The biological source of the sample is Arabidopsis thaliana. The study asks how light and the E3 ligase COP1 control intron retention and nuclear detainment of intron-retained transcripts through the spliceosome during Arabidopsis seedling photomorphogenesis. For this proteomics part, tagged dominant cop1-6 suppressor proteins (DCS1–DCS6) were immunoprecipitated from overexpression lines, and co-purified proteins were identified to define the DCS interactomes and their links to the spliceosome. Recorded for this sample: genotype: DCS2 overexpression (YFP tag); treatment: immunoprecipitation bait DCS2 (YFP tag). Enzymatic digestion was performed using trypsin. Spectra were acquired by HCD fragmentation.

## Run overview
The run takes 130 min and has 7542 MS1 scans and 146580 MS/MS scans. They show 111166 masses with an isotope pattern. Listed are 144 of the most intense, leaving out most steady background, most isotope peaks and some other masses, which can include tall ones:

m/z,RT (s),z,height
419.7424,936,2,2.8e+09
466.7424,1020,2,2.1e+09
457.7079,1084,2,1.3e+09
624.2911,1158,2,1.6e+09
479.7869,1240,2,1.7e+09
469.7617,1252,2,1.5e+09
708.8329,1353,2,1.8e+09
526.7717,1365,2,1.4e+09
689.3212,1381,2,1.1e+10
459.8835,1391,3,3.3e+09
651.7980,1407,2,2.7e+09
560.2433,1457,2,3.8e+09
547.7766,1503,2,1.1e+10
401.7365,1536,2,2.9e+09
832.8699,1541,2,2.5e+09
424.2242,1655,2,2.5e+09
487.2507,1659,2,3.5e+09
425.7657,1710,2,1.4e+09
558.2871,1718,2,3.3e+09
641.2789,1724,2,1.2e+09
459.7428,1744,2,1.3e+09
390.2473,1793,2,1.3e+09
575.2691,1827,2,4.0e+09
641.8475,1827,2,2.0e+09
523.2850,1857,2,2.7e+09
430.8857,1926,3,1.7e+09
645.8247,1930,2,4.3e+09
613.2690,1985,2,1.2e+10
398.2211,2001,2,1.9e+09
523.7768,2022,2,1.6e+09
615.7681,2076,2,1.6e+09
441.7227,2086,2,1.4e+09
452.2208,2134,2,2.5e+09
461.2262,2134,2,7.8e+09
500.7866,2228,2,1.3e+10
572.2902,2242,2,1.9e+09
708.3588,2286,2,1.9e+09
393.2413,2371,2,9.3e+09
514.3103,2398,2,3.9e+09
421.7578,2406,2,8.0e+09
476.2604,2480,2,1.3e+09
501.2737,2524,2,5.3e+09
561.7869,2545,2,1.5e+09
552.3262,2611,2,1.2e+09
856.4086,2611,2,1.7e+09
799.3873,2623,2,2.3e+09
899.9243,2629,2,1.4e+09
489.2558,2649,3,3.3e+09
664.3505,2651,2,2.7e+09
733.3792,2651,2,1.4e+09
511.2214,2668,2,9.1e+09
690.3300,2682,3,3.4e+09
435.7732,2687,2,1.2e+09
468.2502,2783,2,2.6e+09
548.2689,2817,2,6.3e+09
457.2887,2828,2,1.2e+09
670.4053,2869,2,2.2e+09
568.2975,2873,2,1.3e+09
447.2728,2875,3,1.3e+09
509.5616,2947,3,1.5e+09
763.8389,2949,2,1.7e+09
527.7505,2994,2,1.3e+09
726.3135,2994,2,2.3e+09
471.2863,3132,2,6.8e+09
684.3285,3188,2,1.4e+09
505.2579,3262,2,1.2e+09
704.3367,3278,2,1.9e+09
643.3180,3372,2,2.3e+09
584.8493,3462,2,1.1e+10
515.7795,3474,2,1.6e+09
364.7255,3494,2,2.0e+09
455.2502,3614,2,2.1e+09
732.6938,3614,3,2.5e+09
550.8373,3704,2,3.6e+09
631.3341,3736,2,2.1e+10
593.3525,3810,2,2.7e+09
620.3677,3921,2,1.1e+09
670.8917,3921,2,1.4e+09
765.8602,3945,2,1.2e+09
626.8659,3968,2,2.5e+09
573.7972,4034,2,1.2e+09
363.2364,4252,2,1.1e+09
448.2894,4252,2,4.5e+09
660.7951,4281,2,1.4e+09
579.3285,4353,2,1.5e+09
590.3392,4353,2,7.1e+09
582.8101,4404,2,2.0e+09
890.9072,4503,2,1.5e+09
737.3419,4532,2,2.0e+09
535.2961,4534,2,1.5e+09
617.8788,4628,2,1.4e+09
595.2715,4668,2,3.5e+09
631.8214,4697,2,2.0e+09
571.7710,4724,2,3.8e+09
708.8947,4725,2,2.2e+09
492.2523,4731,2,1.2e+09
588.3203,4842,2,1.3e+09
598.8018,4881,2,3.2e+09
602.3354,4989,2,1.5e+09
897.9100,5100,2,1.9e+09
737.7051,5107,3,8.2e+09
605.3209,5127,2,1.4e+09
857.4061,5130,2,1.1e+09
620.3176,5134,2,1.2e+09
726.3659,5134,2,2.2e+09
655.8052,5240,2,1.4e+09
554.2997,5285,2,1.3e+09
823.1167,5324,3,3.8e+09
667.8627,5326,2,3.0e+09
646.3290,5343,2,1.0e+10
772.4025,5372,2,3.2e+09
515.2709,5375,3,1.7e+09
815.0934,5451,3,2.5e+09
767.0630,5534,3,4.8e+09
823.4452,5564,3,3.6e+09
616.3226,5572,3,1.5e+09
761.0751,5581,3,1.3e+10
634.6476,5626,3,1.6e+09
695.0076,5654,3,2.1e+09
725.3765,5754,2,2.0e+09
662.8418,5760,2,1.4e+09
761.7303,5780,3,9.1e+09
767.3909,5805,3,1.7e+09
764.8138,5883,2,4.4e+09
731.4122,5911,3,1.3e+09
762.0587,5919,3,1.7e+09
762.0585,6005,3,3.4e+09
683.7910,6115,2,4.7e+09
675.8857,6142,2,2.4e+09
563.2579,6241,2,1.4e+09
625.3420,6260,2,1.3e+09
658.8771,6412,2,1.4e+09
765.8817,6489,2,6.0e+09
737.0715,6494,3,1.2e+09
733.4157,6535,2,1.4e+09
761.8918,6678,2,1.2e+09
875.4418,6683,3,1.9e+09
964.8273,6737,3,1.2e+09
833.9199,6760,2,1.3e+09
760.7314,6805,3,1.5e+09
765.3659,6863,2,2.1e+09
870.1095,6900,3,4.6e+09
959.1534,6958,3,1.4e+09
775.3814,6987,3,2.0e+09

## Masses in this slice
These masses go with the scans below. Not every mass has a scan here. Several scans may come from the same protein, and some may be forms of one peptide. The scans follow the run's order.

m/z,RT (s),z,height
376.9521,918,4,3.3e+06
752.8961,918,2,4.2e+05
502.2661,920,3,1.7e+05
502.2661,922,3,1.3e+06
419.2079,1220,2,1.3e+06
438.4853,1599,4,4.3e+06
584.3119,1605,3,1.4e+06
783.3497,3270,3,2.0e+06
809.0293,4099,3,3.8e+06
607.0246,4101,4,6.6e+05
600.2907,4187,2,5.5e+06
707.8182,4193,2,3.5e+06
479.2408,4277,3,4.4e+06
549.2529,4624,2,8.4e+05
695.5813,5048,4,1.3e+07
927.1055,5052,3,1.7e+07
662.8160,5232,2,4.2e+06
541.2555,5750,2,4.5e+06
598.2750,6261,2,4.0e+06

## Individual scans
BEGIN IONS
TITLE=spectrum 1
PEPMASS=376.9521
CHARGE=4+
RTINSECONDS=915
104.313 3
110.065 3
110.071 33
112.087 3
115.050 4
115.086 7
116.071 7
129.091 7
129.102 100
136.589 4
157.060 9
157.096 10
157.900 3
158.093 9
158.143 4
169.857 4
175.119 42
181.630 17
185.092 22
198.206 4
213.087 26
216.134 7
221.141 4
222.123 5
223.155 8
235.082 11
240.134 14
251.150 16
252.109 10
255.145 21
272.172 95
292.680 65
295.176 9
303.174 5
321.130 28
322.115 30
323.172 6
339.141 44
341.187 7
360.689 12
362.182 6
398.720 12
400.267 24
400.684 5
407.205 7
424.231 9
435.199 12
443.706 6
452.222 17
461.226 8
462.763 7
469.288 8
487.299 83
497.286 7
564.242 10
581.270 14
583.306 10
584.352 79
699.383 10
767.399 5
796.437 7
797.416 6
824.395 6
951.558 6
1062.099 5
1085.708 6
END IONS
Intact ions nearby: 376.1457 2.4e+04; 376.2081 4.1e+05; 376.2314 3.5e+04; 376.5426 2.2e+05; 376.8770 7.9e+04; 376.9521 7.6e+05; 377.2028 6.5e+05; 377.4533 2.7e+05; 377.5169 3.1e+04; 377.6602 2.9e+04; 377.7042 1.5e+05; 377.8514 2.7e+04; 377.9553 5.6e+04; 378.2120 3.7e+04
Peptide call: SNHLEKPDPSKPR (prob. 99%)
Source protein: Beta-glucosidase 23 (BGLU23, Q9SR37)
Annotation:
immonium H: 110.071
immonium R-NH3: 112.087
y2++: 136.589
PS-CO internal: 157.096
y1-NH3: 158.093
y1: 175.119
PS internal: 185.092
PD internal: 213.087
SK internal: 216.134
HL-CO internal: 223.155
HL internal: 251.150
NH internal: 252.109
y2-NH3: 255.145
y2: 272.172
y5++: 292.680
b3-H2O: 321.130
b3-NH3: 322.115
b3: 339.141
y6-H2O++: 341.187
y7++: 398.720
y3: 400.267
a4: 424.231
b4-NH3: 435.199
b4: 452.222
b8++: 461.226
y8++: 462.763
y4-H2O: 469.288
y4: 487.299
b5-NH3: 564.242
b5: 581.270
y5: 584.352
y6: 699.383
y7: 796.437

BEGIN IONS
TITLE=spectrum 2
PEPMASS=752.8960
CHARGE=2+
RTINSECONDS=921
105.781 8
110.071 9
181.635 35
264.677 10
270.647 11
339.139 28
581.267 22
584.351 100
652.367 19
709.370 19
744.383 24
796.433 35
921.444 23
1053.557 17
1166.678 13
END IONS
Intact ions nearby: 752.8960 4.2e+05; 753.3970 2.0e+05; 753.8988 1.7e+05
The same neutral mass as scan 1, in a different charge state and at about the same time. Shared peaks include scan 1's b3, b5, y5 and y7.
Peptide call: SNHLEKPDPSKPR (prob. 99%)
Source protein: Beta-glucosidase 23 (BGLU23, Q9SR37)
Annotation:
immonium H: 110.071
b3: 339.139
b5: 581.267
y5: 584.351
y11++: 652.367
b6: 709.370
parent-NH3++: 744.383
y7: 796.433
b8: 921.444
y9: 1053.557

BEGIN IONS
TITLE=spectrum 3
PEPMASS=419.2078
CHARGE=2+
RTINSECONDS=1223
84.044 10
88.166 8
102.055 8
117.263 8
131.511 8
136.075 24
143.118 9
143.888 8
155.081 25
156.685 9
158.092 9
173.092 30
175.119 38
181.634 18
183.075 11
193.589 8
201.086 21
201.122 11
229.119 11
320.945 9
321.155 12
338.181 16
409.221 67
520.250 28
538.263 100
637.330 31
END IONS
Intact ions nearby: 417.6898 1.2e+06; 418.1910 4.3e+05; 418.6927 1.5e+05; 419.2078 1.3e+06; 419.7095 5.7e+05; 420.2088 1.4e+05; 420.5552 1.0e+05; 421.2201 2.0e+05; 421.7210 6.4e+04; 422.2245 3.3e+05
Peptide call: EAVEAYR (prob. 99%)
Source protein: Beta-glucosidase 23 (BGLU23, Q9SR37)
Annotation:
immonium E-H2O: 84.044
a1: 102.055
immonium Y: 136.075
y1-NH3: 158.092
a2: 173.092
y1: 175.119
b2-H2O: 183.075
b2: 201.086
VE-CO internal: 201.122
VE internal: 229.119
y2-NH3: 321.155
y2: 338.181
y3: 409.221
y4-H2O: 520.250
y4: 538.263
y5: 637.330

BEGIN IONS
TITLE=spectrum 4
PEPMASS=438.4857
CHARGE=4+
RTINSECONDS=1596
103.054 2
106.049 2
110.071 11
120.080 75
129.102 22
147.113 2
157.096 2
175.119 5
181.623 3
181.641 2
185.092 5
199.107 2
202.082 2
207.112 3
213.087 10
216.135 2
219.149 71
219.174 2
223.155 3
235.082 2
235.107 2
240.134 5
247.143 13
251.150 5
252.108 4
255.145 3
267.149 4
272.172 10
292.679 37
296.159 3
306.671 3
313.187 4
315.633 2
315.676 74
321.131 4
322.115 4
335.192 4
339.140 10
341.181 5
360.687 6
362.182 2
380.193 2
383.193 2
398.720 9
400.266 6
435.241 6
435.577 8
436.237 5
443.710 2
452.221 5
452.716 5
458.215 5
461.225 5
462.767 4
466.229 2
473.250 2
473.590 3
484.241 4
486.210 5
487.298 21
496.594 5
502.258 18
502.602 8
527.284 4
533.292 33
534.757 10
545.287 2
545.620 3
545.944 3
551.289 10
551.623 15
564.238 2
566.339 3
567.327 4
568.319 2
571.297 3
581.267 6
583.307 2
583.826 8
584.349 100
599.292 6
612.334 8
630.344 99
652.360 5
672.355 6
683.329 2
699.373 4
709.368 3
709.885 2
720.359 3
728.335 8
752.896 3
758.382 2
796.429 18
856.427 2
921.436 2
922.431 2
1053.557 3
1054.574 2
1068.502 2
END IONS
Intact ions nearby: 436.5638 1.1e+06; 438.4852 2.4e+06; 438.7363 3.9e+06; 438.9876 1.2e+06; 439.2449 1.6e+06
Against scan 1, this peptide measures about 246.13 Da heavier. Recurring here: that scan's y3, y4, y5, y5++, y6, y7, y7++ and y8++.
Peptide call: VFSNHLEKPDPSKPR (prob. 99%)
Source protein: Beta-glucosidase 23 (BGLU23, Q9SR37)
Annotation:
immonium H: 110.071
immonium F: 120.080
PS-CO internal: 157.096
y1: 175.119
PS internal: 185.092
SN internal: 202.082
FS-CO internal: 207.112
PD internal: 213.087
SK internal: 216.135
a2: 219.149
HL-CO internal: 223.155
FS internal: 235.107
b2: 247.143
HL internal: 251.150
NH internal: 252.108
y2-NH3: 255.145
y2: 272.172
y5++: 292.679
PSK internal: 313.187
SNH-H2O internal: 321.131
SNH internal: 339.140
y6-H2O++: 341.181
HLE-H2O internal: 362.182
HLE internal: 380.193
y7++: 398.720
y3: 400.266
y11+++: 435.241
y11+++ M+1: 435.577
SNHL internal: 452.221
y8++: 462.767
y12+++: 473.250
FSNH internal: 486.210
y4: 487.298
y9++: 527.284
y14+++: 551.289
y14+++ M+1: 551.623
y5-H2O: 566.339
y5-NH3: 567.327
y10++: 583.826
y5: 584.349
y11++: 652.360
y6: 699.373
y13++: 752.896
y7: 796.429
y9: 1053.557

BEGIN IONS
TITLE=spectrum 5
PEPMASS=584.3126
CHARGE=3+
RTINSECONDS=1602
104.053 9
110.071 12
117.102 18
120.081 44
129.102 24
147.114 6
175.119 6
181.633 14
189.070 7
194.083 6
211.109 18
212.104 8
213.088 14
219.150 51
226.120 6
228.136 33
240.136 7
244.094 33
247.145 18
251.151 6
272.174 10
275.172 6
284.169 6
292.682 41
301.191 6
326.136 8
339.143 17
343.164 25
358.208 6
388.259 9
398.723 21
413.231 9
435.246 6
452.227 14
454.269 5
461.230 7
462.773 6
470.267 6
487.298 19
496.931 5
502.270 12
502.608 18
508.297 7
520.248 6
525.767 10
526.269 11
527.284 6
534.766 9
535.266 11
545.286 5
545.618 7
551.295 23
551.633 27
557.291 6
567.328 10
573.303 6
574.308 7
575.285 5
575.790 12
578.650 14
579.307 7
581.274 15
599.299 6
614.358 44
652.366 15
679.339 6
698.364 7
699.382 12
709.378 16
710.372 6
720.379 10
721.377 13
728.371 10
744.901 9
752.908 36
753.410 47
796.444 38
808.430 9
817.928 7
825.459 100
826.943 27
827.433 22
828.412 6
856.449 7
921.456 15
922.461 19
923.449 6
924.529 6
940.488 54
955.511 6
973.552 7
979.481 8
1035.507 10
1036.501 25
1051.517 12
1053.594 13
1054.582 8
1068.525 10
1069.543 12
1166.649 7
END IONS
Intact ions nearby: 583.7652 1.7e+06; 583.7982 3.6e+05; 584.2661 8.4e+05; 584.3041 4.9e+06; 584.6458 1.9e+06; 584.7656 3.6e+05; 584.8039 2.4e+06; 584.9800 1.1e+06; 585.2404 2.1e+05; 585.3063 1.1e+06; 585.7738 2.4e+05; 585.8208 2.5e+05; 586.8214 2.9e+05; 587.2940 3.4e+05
Same neutral mass as scan 4, in a different charge state and at about the same time. Shared peaks include that scan's y6, y7, y7++, y8++, y9++, y11++, y13++ and y14+++.
Peptide call: VFSNHLEKPDPSKPR (prob. 99%)
Source protein: Beta-glucosidase 23 (BGLU23, Q9SR37)
Annotation:
immonium H: 110.071
immonium F: 120.081
y1: 175.119
a2: 219.150
b2: 247.145
y2: 272.174
y5-NH3++: 284.169
y5++: 292.682
SNH internal: 339.143
y7++: 398.723
SNHL internal: 452.227
y8++: 462.773
y4-NH3: 470.267
y4: 487.298
y13+++: 502.270
y13+++ M+1: 502.608
y9++: 527.284
y14+++: 551.295
y14+++ M+1: 551.633
y5-NH3: 567.328
b10-H2O++: 575.285
b10-NH3++: 575.790
parent-NH3+++: 578.650
y11++: 652.366
b6: 698.364
y6: 699.382
y12++: 709.378
y13++: 752.908
y13++ M+1: 753.410
y7: 796.444
y14-NH3++: 817.928
y8: 924.529
b8: 955.511
b9-NH3: 1035.507
y9: 1053.594
y10: 1166.649

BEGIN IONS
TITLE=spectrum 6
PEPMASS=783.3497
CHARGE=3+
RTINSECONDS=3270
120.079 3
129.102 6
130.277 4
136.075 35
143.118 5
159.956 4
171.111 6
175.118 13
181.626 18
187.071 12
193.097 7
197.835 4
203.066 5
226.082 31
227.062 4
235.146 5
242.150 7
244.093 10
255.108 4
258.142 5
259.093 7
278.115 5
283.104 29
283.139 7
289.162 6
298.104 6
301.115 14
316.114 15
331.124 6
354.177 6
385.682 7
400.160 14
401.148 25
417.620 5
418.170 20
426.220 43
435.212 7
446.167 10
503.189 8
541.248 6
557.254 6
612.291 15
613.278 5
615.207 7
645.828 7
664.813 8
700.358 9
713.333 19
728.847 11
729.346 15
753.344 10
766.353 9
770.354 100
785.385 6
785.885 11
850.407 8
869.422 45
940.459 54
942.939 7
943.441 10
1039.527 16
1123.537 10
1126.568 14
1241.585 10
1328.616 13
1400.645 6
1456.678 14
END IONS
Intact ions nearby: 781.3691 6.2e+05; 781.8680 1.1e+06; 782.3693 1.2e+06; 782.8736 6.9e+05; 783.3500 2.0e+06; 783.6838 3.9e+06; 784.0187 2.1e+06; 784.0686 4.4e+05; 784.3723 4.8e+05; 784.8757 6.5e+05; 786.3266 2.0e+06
Peptide call: ENGYGEELGASDSVAVGTADHNR (prob. 99%)
Source protein: Beta-glucosidase 23 (BGLU23, Q9SR37)
Annotation:
immonium Y: 136.075
LG-CO internal: 143.118
LG internal: 171.111
y1: 175.118
GE internal: 187.071
SD internal: 203.066
b2-H2O: 226.082
LGA internal: 242.150
b2: 244.093
EE internal: 259.093
GYG internal: 278.115
b3-H2O: 283.104
y2: 289.162
GEE-H2O internal: 298.104
b3: 301.115
GEE internal: 316.114
GASD internal: 331.124
y7++: 385.682
y3: 426.220
y8++: 435.212
b4-H2O: 446.167
b5-H2O: 503.189
y4: 541.248
y5: 612.291
y13++: 664.813
y6: 713.333
y15++: 728.847
y15++ M+1: 729.346
y7: 770.354
y16++: 785.385
y16++ M+1: 785.885
y8: 869.422
y9: 940.459
y19++: 942.939
y19++ M+1: 943.441
y10: 1039.527
y11: 1126.568
y12: 1241.585
y13: 1328.616
y15: 1456.678

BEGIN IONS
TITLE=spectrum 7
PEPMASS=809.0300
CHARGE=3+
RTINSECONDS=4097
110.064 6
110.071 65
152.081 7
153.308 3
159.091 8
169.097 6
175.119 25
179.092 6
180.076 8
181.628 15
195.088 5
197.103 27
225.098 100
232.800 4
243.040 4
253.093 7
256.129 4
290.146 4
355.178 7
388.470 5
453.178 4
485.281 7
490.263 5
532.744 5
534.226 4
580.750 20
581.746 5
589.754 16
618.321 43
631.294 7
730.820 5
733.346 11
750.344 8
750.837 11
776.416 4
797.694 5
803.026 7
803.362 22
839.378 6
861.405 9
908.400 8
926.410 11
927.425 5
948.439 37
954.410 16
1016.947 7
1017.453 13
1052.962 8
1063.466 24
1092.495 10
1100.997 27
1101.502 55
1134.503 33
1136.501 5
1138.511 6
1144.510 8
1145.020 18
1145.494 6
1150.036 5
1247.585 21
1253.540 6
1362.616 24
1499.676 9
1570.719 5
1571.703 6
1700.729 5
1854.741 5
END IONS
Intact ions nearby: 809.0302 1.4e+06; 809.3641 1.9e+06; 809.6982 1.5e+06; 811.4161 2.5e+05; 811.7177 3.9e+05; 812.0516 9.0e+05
Peptide call: HSPAWFEAHDLADSQDGASIDR (prob. 99%)
Source protein: Beta-glucosidase 23 (BGLU23, Q9SR37)
Annotation:
immonium H: 110.071
immonium W: 159.091
PA internal: 169.097
y1: 175.119
a2: 197.103
b2: 225.098
HD internal: 253.093
SPA internal: 256.129
y2: 290.146
PAW internal: 355.178
y4: 490.263
b10-H2O++: 580.750
b10++: 589.754
y6: 618.321
y7: 733.346
y14++: 750.344
parent-H2O+++: 803.026
parent-NH3+++: 803.362
y8: 861.405
b8-H2O: 908.400
b8: 926.410
y9: 948.439
y18++: 1016.947
y18++ M+1: 1017.453
b9: 1063.466
y20-NH3++: 1092.495
y20++: 1100.997
y20++ M+1: 1101.502
y11: 1134.503
y21++: 1144.510
y21++ M+1: 1145.020
y12: 1247.585
b12: 1362.616
y14: 1499.676
y15: 1570.719

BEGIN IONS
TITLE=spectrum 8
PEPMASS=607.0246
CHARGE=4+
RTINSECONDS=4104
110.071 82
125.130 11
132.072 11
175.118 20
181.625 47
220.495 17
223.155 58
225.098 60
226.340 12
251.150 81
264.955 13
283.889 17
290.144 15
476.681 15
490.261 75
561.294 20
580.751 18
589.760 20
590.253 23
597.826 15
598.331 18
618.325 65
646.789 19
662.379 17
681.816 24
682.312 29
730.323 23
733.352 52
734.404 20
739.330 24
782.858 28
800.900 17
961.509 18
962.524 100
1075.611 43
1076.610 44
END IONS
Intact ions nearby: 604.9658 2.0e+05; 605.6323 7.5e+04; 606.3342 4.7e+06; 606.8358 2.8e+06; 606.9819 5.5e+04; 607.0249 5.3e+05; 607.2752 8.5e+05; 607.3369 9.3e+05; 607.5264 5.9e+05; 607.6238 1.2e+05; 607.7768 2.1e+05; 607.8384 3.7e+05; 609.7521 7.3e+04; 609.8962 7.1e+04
Same neutral mass as scan 7, at another charge and at about the same time. Recurring here: scan 7's b2, b10++, y1, y2, y4, y6 and y7.
Peptide call: HSPAWFEAHDLADSQDGASIDR (prob. 99%)
Source protein: Beta-glucosidase 23 (BGLU23, Q9SR37)
Annotation:
immonium H: 110.071
y1: 175.118
b2: 225.098
y2: 290.144
y4: 490.261
y5: 561.294
b10-H2O++: 580.751
b10++: 589.760
y6: 618.325
b12++: 681.816
b12++ M+1: 682.312
b13-H2O++: 730.323
y7: 733.352
b13++: 739.330
b14++: 782.858

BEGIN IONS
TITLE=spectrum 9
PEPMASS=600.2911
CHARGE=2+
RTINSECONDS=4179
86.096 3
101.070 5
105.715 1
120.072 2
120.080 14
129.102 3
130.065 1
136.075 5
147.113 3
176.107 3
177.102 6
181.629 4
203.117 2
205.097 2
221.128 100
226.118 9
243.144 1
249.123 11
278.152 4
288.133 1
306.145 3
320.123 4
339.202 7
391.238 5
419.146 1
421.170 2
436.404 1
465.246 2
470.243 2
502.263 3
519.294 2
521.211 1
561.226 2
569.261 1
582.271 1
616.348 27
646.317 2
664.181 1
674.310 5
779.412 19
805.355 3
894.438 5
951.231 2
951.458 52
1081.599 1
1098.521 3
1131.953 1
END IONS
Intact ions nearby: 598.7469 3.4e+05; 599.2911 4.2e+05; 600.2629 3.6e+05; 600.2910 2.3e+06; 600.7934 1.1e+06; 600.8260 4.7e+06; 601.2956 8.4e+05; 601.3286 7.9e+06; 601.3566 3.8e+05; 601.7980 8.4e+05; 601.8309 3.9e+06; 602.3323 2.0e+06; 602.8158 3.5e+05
Peptide call: TFGDYPQIMK (prob. 99%)
Source protein: Beta-glucosidase 23 (BGLU23, Q9SR37) (or a close relative)
Annotation:
immonium L/I: 86.096
immonium Q: 101.070
immonium F: 120.080
y1-H2O: 129.102
immonium Y: 136.075
y1: 147.113
FG-CO internal: 177.102
FG internal: 205.097
a2: 221.128
PQ internal: 226.118
b2: 249.123
y2: 278.152
b3-H2O: 288.133
b3: 306.145
FGD internal: 320.123
PQI internal: 339.202
y3: 391.238
b4: 421.170
PQIM internal: 470.243
y4-NH3: 502.263
y4: 519.294
y5: 616.348
y6: 779.412
y7: 894.438
y8: 951.458
y9: 1098.521

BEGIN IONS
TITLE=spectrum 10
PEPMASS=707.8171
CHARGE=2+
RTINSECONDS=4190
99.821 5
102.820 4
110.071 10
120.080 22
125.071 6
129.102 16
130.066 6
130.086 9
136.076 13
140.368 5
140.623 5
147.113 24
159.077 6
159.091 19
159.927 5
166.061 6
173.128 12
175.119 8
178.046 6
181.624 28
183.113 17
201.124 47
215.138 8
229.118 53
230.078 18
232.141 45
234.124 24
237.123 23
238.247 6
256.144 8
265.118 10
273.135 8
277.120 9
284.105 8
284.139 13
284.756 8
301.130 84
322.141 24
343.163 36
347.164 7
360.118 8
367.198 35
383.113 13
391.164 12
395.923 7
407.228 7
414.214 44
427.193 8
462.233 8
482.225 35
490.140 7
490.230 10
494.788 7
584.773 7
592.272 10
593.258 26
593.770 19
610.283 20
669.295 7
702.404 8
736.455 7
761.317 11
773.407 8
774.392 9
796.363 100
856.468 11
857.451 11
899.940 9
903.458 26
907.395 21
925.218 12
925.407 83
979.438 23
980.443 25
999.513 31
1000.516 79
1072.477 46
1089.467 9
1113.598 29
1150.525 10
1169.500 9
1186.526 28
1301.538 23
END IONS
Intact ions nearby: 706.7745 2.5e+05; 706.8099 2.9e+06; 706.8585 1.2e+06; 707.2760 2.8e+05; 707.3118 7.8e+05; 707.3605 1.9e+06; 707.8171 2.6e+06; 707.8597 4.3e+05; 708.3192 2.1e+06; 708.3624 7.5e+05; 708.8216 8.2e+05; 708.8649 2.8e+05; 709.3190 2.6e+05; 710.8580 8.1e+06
Peptide call: LDNFEWQDGYK (prob. 99%)
Source protein: Beta-glucosidase 23 (BGLU23, Q9SR37) (or a close relative)
Annotation:
immonium F: 120.080
y1-H2O: 129.102
y1-NH3: 130.086
immonium Y: 136.076
y1: 147.113
immonium W: 159.091
a2: 201.124
b2: 229.118
DN internal: 230.078
FE internal: 277.120
b3: 343.163
y3: 367.198
NFE internal: 391.164
a4: 462.233
y4: 482.225
b4: 490.230
y5-H2O: 592.272
y5-NH3: 593.258
y9++: 593.770
y5: 610.283
y6: 796.363
y7-H2O: 907.395
y7: 925.407
y8: 1072.477
y9-NH3: 1169.500
y9: 1186.526
y10: 1301.538

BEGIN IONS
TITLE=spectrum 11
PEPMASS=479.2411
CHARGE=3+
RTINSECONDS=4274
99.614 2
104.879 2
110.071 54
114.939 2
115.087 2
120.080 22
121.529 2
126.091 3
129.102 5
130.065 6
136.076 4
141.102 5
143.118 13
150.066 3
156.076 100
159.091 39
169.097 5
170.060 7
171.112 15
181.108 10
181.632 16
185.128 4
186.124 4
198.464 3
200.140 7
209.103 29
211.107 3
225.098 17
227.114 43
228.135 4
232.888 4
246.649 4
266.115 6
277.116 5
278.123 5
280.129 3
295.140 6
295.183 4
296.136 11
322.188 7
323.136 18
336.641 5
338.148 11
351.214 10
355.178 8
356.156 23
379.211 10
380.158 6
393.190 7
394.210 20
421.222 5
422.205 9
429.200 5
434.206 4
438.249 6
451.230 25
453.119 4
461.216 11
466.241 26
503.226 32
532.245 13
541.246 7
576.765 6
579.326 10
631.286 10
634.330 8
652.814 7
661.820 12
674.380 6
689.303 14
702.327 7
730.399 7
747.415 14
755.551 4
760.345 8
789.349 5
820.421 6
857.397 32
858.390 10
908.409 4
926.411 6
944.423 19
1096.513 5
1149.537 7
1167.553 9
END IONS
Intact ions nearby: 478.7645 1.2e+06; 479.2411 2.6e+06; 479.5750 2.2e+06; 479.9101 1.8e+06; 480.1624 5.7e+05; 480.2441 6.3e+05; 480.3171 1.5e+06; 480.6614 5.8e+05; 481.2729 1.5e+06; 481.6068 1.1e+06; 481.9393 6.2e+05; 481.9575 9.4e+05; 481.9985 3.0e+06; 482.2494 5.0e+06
Peptide call: IGIAHSPAWFEAH (prob. 99%)
Source protein: Beta-glucosidase 23 (BGLU23, Q9SR37) (or a close relative)
Annotation:
immonium H: 110.071
immonium F: 120.080
PA-CO internal: 141.102
a2: 143.118
y1: 156.076
immonium W: 159.091
PA internal: 169.097
b2: 171.112
IA internal: 185.128
y2-H2O: 209.103
HS internal: 225.098
y2: 227.114
b5++: 246.649
FE internal: 277.116
AHS-H2O internal: 278.123
AHS internal: 296.136
IAH internal: 322.188
y3-H2O: 338.148
PAW internal: 355.178
y3: 356.156
GIAH internal: 379.211
AHSP internal: 393.190
y7++: 429.200
y4: 503.226
y9-H2O++: 532.245
y9++: 541.246
y10++: 576.765
b6: 579.326
PAWFE internal: 631.286
y12-H2O++: 652.814
y12++: 661.820
y5: 689.303
PAWFEA internal: 702.327
b8: 747.415
y6: 760.345
y7: 857.397
y8-H2O: 926.411
y8: 944.423

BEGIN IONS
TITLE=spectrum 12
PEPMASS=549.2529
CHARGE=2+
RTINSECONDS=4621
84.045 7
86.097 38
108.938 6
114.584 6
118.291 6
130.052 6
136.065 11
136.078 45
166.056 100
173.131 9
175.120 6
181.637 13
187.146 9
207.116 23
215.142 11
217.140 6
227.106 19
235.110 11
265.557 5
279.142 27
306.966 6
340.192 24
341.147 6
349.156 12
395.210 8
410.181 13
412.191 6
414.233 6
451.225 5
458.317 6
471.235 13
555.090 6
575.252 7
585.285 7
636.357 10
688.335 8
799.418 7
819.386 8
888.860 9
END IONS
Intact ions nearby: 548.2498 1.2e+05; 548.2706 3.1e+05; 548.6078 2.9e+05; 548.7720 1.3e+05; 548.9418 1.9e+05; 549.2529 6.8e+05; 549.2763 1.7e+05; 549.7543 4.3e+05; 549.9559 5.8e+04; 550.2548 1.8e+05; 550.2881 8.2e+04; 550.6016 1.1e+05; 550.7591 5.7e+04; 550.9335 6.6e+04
Peptide call: YANPEIMIM(+15.99) (prob. 99%)
Source protein: Beta-glucosidase 23 (BGLU23, Q9SR37) (or a close relative)
Annotation:
immonium E-H2O: 84.045
immonium L/I: 86.097
immonium Y: 136.078
y1: 166.056
a2: 207.116
y2-CH4SO: 215.142
PE internal: 227.106
b2: 235.110
y2: 279.142
PEI internal: 340.192
NPE internal: 341.147
b3: 349.156
y3: 410.181
PEIM internal: 471.235
b5: 575.252
b6: 688.335
b7: 819.386

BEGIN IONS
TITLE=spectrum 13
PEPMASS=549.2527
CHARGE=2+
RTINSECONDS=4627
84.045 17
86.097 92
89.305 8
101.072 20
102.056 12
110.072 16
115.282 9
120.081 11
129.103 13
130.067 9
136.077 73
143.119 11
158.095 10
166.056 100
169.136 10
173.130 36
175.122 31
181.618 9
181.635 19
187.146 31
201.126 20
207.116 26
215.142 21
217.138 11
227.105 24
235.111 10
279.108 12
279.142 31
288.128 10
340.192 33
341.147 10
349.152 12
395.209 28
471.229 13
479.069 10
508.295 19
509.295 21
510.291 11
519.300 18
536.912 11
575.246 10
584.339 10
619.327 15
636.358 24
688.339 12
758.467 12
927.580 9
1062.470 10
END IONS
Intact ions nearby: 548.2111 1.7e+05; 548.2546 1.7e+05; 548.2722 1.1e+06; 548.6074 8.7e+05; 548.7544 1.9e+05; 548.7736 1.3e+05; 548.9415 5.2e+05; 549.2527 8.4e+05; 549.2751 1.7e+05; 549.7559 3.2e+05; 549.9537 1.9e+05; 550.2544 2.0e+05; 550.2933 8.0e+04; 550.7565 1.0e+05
Same precursor as scan 12 and at about the same time. The peaks in common include that scan's b2, b3, b6, y1 and y2.
Peptide call: YANPEIMIM(+15.99) (prob. 99%)
Source protein: Beta-glucosidase 23 (BGLU23, Q9SR37) (or a close relative)
Annotation:
immonium E-H2O: 84.045
immonium L/I: 86.097
immonium E: 102.056
immonium Y: 136.077
y1: 166.056
a2: 207.116
y2-CH4SO: 215.142
b2: 235.111
y2: 279.142
PEI internal: 340.192
b3: 349.152
b6: 688.339

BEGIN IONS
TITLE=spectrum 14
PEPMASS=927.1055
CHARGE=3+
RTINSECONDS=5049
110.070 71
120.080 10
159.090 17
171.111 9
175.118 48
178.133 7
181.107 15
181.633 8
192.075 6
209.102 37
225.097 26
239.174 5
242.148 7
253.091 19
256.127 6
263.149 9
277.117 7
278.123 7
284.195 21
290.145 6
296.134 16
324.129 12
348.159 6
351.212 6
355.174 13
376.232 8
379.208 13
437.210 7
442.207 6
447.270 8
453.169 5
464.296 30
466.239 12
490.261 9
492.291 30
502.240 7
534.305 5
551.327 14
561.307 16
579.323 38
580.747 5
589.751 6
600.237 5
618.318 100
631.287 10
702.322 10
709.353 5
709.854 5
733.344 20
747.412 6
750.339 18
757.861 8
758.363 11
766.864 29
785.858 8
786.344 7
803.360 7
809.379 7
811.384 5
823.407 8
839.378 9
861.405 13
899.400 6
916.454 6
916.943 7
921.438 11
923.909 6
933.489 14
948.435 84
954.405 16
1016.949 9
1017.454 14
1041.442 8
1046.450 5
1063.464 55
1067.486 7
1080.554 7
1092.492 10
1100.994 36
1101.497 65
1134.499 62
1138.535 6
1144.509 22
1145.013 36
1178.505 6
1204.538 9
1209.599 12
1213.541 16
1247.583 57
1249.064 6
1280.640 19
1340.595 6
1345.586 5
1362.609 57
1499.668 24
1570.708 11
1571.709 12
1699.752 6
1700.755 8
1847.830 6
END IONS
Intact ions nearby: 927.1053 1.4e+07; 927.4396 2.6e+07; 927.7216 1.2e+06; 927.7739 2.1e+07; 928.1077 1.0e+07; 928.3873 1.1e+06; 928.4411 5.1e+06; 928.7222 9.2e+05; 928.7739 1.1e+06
Relative to scan 8, this peptide measures about 354.23 Da heavier. The peaks in common include scan 8's y1, y2, y4, y6 and y7. Shifted by that mass, divided by the ion's charge: scan 8's b2 to 579.323 (b6 here), b10++ to 766.864 (b14++ here).
Peptide call: IGIAHSPAWFEAHDLADSQDGASIDR (prob. 99%)
Source protein: Beta-glucosidase 23 (BGLU23, Q9SR37)
Annotation:
immonium H: 110.070
immonium F: 120.080
immonium W: 159.090
b2: 171.111
y1: 175.118
AH-CO internal: 181.107
AH internal: 209.102
HS internal: 225.097
GIA internal: 242.148
HD internal: 253.091
SPA internal: 256.127
FE internal: 277.117
AHS-H2O internal: 278.123
b3: 284.195
y2: 290.145
AHS internal: 296.134
AHD internal: 324.129
PAW internal: 355.174
GIAH internal: 379.208
AHDL internal: 437.210
SPAW internal: 442.207
EAHD internal: 453.169
a5: 464.296
y4: 490.261
b5: 492.291
PAWF internal: 502.240
a6: 551.327
b6: 579.323
y6: 618.318
PAWFE internal: 631.287
PAWFEA internal: 702.322
b13++: 709.353
b13++ M+1: 709.854
y7: 733.344
b8: 747.412
y14++: 750.339
b14-H2O++: 757.861
b14-H2O++ M+1: 758.363
b14++: 766.864
y15++: 785.858
b15++: 823.407
y8: 861.405
y17++: 923.909
b9: 933.489
y9: 948.435
y18++: 1016.949
y18++ M+1: 1017.454
y10: 1063.464
b10: 1080.554
y20++: 1100.994
b21-NH3++: 1101.497
y11: 1134.499
y21++: 1144.509
y21++ M+1: 1145.013
b11: 1209.599
y12: 1247.583
b12: 1280.640
y13-NH3: 1345.586
y13: 1362.609
y14: 1499.668
y15: 1570.708
y15 M+1: 1571.709
y16: 1699.752
y16 M+1: 1700.755

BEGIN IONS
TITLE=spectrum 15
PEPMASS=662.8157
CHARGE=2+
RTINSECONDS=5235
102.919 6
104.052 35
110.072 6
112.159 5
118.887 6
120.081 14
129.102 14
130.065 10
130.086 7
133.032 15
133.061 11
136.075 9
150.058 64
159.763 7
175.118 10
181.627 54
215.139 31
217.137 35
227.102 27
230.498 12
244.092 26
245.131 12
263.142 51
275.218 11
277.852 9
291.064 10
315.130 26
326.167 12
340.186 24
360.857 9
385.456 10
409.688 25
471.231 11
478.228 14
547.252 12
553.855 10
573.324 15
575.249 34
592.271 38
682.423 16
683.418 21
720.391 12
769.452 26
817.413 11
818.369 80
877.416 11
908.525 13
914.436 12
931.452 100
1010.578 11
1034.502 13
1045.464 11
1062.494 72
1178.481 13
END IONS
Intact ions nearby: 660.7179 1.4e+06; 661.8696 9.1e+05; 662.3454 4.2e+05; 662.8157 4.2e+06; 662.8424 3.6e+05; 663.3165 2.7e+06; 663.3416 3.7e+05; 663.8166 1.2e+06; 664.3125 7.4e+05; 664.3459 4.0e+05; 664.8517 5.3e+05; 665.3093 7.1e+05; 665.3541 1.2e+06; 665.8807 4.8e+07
Peptide call: DKYANPEIMIM (prob. 99%)
Source protein: Beta-glucosidase 23 (BGLU23, Q9SR37) (or a close relative)
Annotation:
immonium M: 104.052
immonium Y: 136.075
y1: 150.058
b2-NH3: 227.102
y2-H2O: 245.131
y2: 263.142
PEI internal: 340.186
b7++: 409.688
PEIM internal: 471.231
b4: 478.228
b5-NH3: 575.249
b5: 592.271
b7: 818.369
b8: 931.452
a9: 1034.502
b9-NH3: 1045.464
b9: 1062.494

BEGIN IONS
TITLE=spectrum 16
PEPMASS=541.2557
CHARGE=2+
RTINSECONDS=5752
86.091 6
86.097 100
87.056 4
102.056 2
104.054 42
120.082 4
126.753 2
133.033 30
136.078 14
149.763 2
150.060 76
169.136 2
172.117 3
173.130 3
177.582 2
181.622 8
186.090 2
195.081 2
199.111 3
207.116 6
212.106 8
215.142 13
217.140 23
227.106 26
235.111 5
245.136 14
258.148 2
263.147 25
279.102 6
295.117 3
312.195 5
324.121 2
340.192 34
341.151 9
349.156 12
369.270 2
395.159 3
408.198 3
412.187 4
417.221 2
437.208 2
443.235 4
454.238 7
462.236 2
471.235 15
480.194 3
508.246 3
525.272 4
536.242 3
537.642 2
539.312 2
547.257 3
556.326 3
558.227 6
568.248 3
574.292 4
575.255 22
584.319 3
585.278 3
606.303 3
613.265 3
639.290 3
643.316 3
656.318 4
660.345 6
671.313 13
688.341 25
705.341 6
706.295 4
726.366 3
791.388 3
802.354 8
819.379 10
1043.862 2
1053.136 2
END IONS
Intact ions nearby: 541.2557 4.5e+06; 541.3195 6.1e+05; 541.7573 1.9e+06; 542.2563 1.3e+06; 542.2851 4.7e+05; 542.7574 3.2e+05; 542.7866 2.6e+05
Compared with scan 13, this peptide measures about 15.99 Da lighter. Recurring here: scan 13's b2, b3 and b6. Shifted by that mass: scan 13's y1 to 150.060, y2 to 263.147.
Peptide call: YANPEIMIM (prob. 99%)
Source protein: Beta-glucosidase 23 (BGLU23, Q9SR37) (or a close relative)
Annotation:
immonium L/I: 86.097
immonium N: 87.056
immonium E: 102.056
immonium M: 104.054
immonium Y: 136.078
y1: 150.060
AN internal: 186.090
PE-CO internal: 199.111
a2: 207.116
NP internal: 212.106
PE internal: 227.106
b2: 235.111
y2-H2O: 245.136
y2: 263.147
PEI internal: 340.192
NPE internal: 341.151
b3: 349.156
ANPE internal: 412.187
NPEI internal: 454.238
PEIM internal: 471.235
a5: 547.257
b5-NH3: 558.227
b5: 575.255
PEIMI internal: 584.319
a6: 660.345
b6-NH3: 671.313
b6: 688.341
a7: 791.388
b7-NH3: 802.354
b7: 819.379

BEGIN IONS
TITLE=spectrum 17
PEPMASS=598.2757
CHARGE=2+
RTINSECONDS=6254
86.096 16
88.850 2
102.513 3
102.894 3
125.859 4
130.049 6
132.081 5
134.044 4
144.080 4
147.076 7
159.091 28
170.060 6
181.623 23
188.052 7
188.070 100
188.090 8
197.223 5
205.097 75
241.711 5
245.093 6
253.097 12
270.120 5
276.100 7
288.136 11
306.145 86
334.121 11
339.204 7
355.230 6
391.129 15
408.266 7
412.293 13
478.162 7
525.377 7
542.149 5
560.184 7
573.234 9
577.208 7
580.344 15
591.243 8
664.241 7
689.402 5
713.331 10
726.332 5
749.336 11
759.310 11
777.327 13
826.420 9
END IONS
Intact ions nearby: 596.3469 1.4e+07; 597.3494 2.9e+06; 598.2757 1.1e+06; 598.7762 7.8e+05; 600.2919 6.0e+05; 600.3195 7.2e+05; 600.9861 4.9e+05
Peptide call: WM(+15.99)QDSLITW (prob. 99%)
Source protein: Beta-glucosidase 23 (BGLU23, Q9SR37)
Annotation:
immonium L/I: 86.096
immonium W: 159.091
y1: 205.097
M(+15.99)Q internal: 276.100
y2-H2O: 288.136
y2: 306.145
b2: 334.121
M(+15.99)QD internal: 391.129
M(+15.99)QDS internal: 478.162
b4-NH3: 560.184
b4: 577.208
b5: 664.241
b6-CH4SO: 713.331
b6-H2O: 759.310
b6: 777.327

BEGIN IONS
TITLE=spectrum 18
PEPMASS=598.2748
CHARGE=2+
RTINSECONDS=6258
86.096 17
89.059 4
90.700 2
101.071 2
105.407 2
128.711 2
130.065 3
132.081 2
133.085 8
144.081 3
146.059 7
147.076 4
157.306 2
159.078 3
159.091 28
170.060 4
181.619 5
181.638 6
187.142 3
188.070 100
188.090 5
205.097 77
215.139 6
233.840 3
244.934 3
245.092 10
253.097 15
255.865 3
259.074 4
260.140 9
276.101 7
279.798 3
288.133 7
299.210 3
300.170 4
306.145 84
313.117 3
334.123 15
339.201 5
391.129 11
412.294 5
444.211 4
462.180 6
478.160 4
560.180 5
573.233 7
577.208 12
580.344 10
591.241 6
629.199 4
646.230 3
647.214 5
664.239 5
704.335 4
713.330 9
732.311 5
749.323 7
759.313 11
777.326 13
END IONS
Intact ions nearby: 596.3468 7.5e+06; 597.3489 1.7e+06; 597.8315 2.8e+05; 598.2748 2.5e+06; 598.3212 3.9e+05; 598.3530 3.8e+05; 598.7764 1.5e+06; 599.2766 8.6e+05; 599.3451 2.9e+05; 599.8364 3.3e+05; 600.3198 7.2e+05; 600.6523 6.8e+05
Same precursor as scan 17 and at about the same time. The peaks in common include scan 17's b2, b4, b5, b6, y1 and y2.
Peptide call: WM(+15.99)QDSLITW (prob. 99%)
Source protein: Beta-glucosidase 23 (BGLU23, Q9SR37)
Annotation:
immonium L/I: 86.096
immonium Q: 101.071
immonium W: 159.091
IT-CO internal: 187.142
y1: 205.097
IT internal: 215.139
M(+15.99)Q internal: 276.101
y2-H2O: 288.133
y2: 306.145
b2: 334.123
M(+15.99)QD internal: 391.129
QDSL internal: 444.211
b3: 462.180
M(+15.99)QDS internal: 478.160
b4-NH3: 560.180
b4: 577.208
b5-H2O: 646.230
b5-NH3: 647.214
b5: 664.239
b6-CH4SO: 713.330
b6-H2O: 759.313
b6: 777.326

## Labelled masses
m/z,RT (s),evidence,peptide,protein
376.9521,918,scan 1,SNHLEKPDPSKPR,BGLU23
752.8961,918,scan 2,SNHLEKPDPSKPR,BGLU23
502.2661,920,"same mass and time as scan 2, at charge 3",SNHLEKPDPSKPR,BGLU23
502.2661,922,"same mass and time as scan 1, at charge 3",SNHLEKPDPSKPR,BGLU23
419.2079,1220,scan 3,EAVEAYR,BGLU23
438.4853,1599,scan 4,VFSNHLEKPDPSKPR,BGLU23
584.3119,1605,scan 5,VFSNHLEKPDPSKPR,BGLU23
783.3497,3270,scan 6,ENGYGEELGASDSVAVGTADHNR,BGLU23
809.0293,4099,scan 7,HSPAWFEAHDLADSQDGASIDR,BGLU23
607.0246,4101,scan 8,HSPAWFEAHDLADSQDGASIDR,BGLU23
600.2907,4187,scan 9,TFGDYPQIMK,BGLU23 (or a close relative)
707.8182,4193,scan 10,LDNFEWQDGYK,BGLU23 (or a close relative)
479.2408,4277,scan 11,IGIAHSPAWFEAH,BGLU23 (or a close relative)
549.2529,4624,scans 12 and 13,YANPEIMIM(+15.99),BGLU23 (or a close relative)
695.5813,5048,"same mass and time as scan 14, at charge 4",IGIAHSPAWFEAHDLADSQDGASIDR,BGLU23
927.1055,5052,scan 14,IGIAHSPAWFEAHDLADSQDGASIDR,BGLU23
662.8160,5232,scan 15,DKYANPEIMIM,BGLU23 (or a close relative)
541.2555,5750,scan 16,YANPEIMIM,BGLU23 (or a close relative)
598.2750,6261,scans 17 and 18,WM(+15.99)QDSLITW,BGLU23

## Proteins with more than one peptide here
- Scans 1, 2, 3, 4, 5, 6, 7, 8, 9, 10, 11, 12, 13, 14, 15, 16, 17 and 18: 12 peptides of Beta-glucosidase 23 (BGLU23, Q9SR37). These scans cover residues 252-258, 268-293, 307-316, 349-372, 407-440 and 471-481 of its 524 residues. 5 of the peptides could also come from a close relative.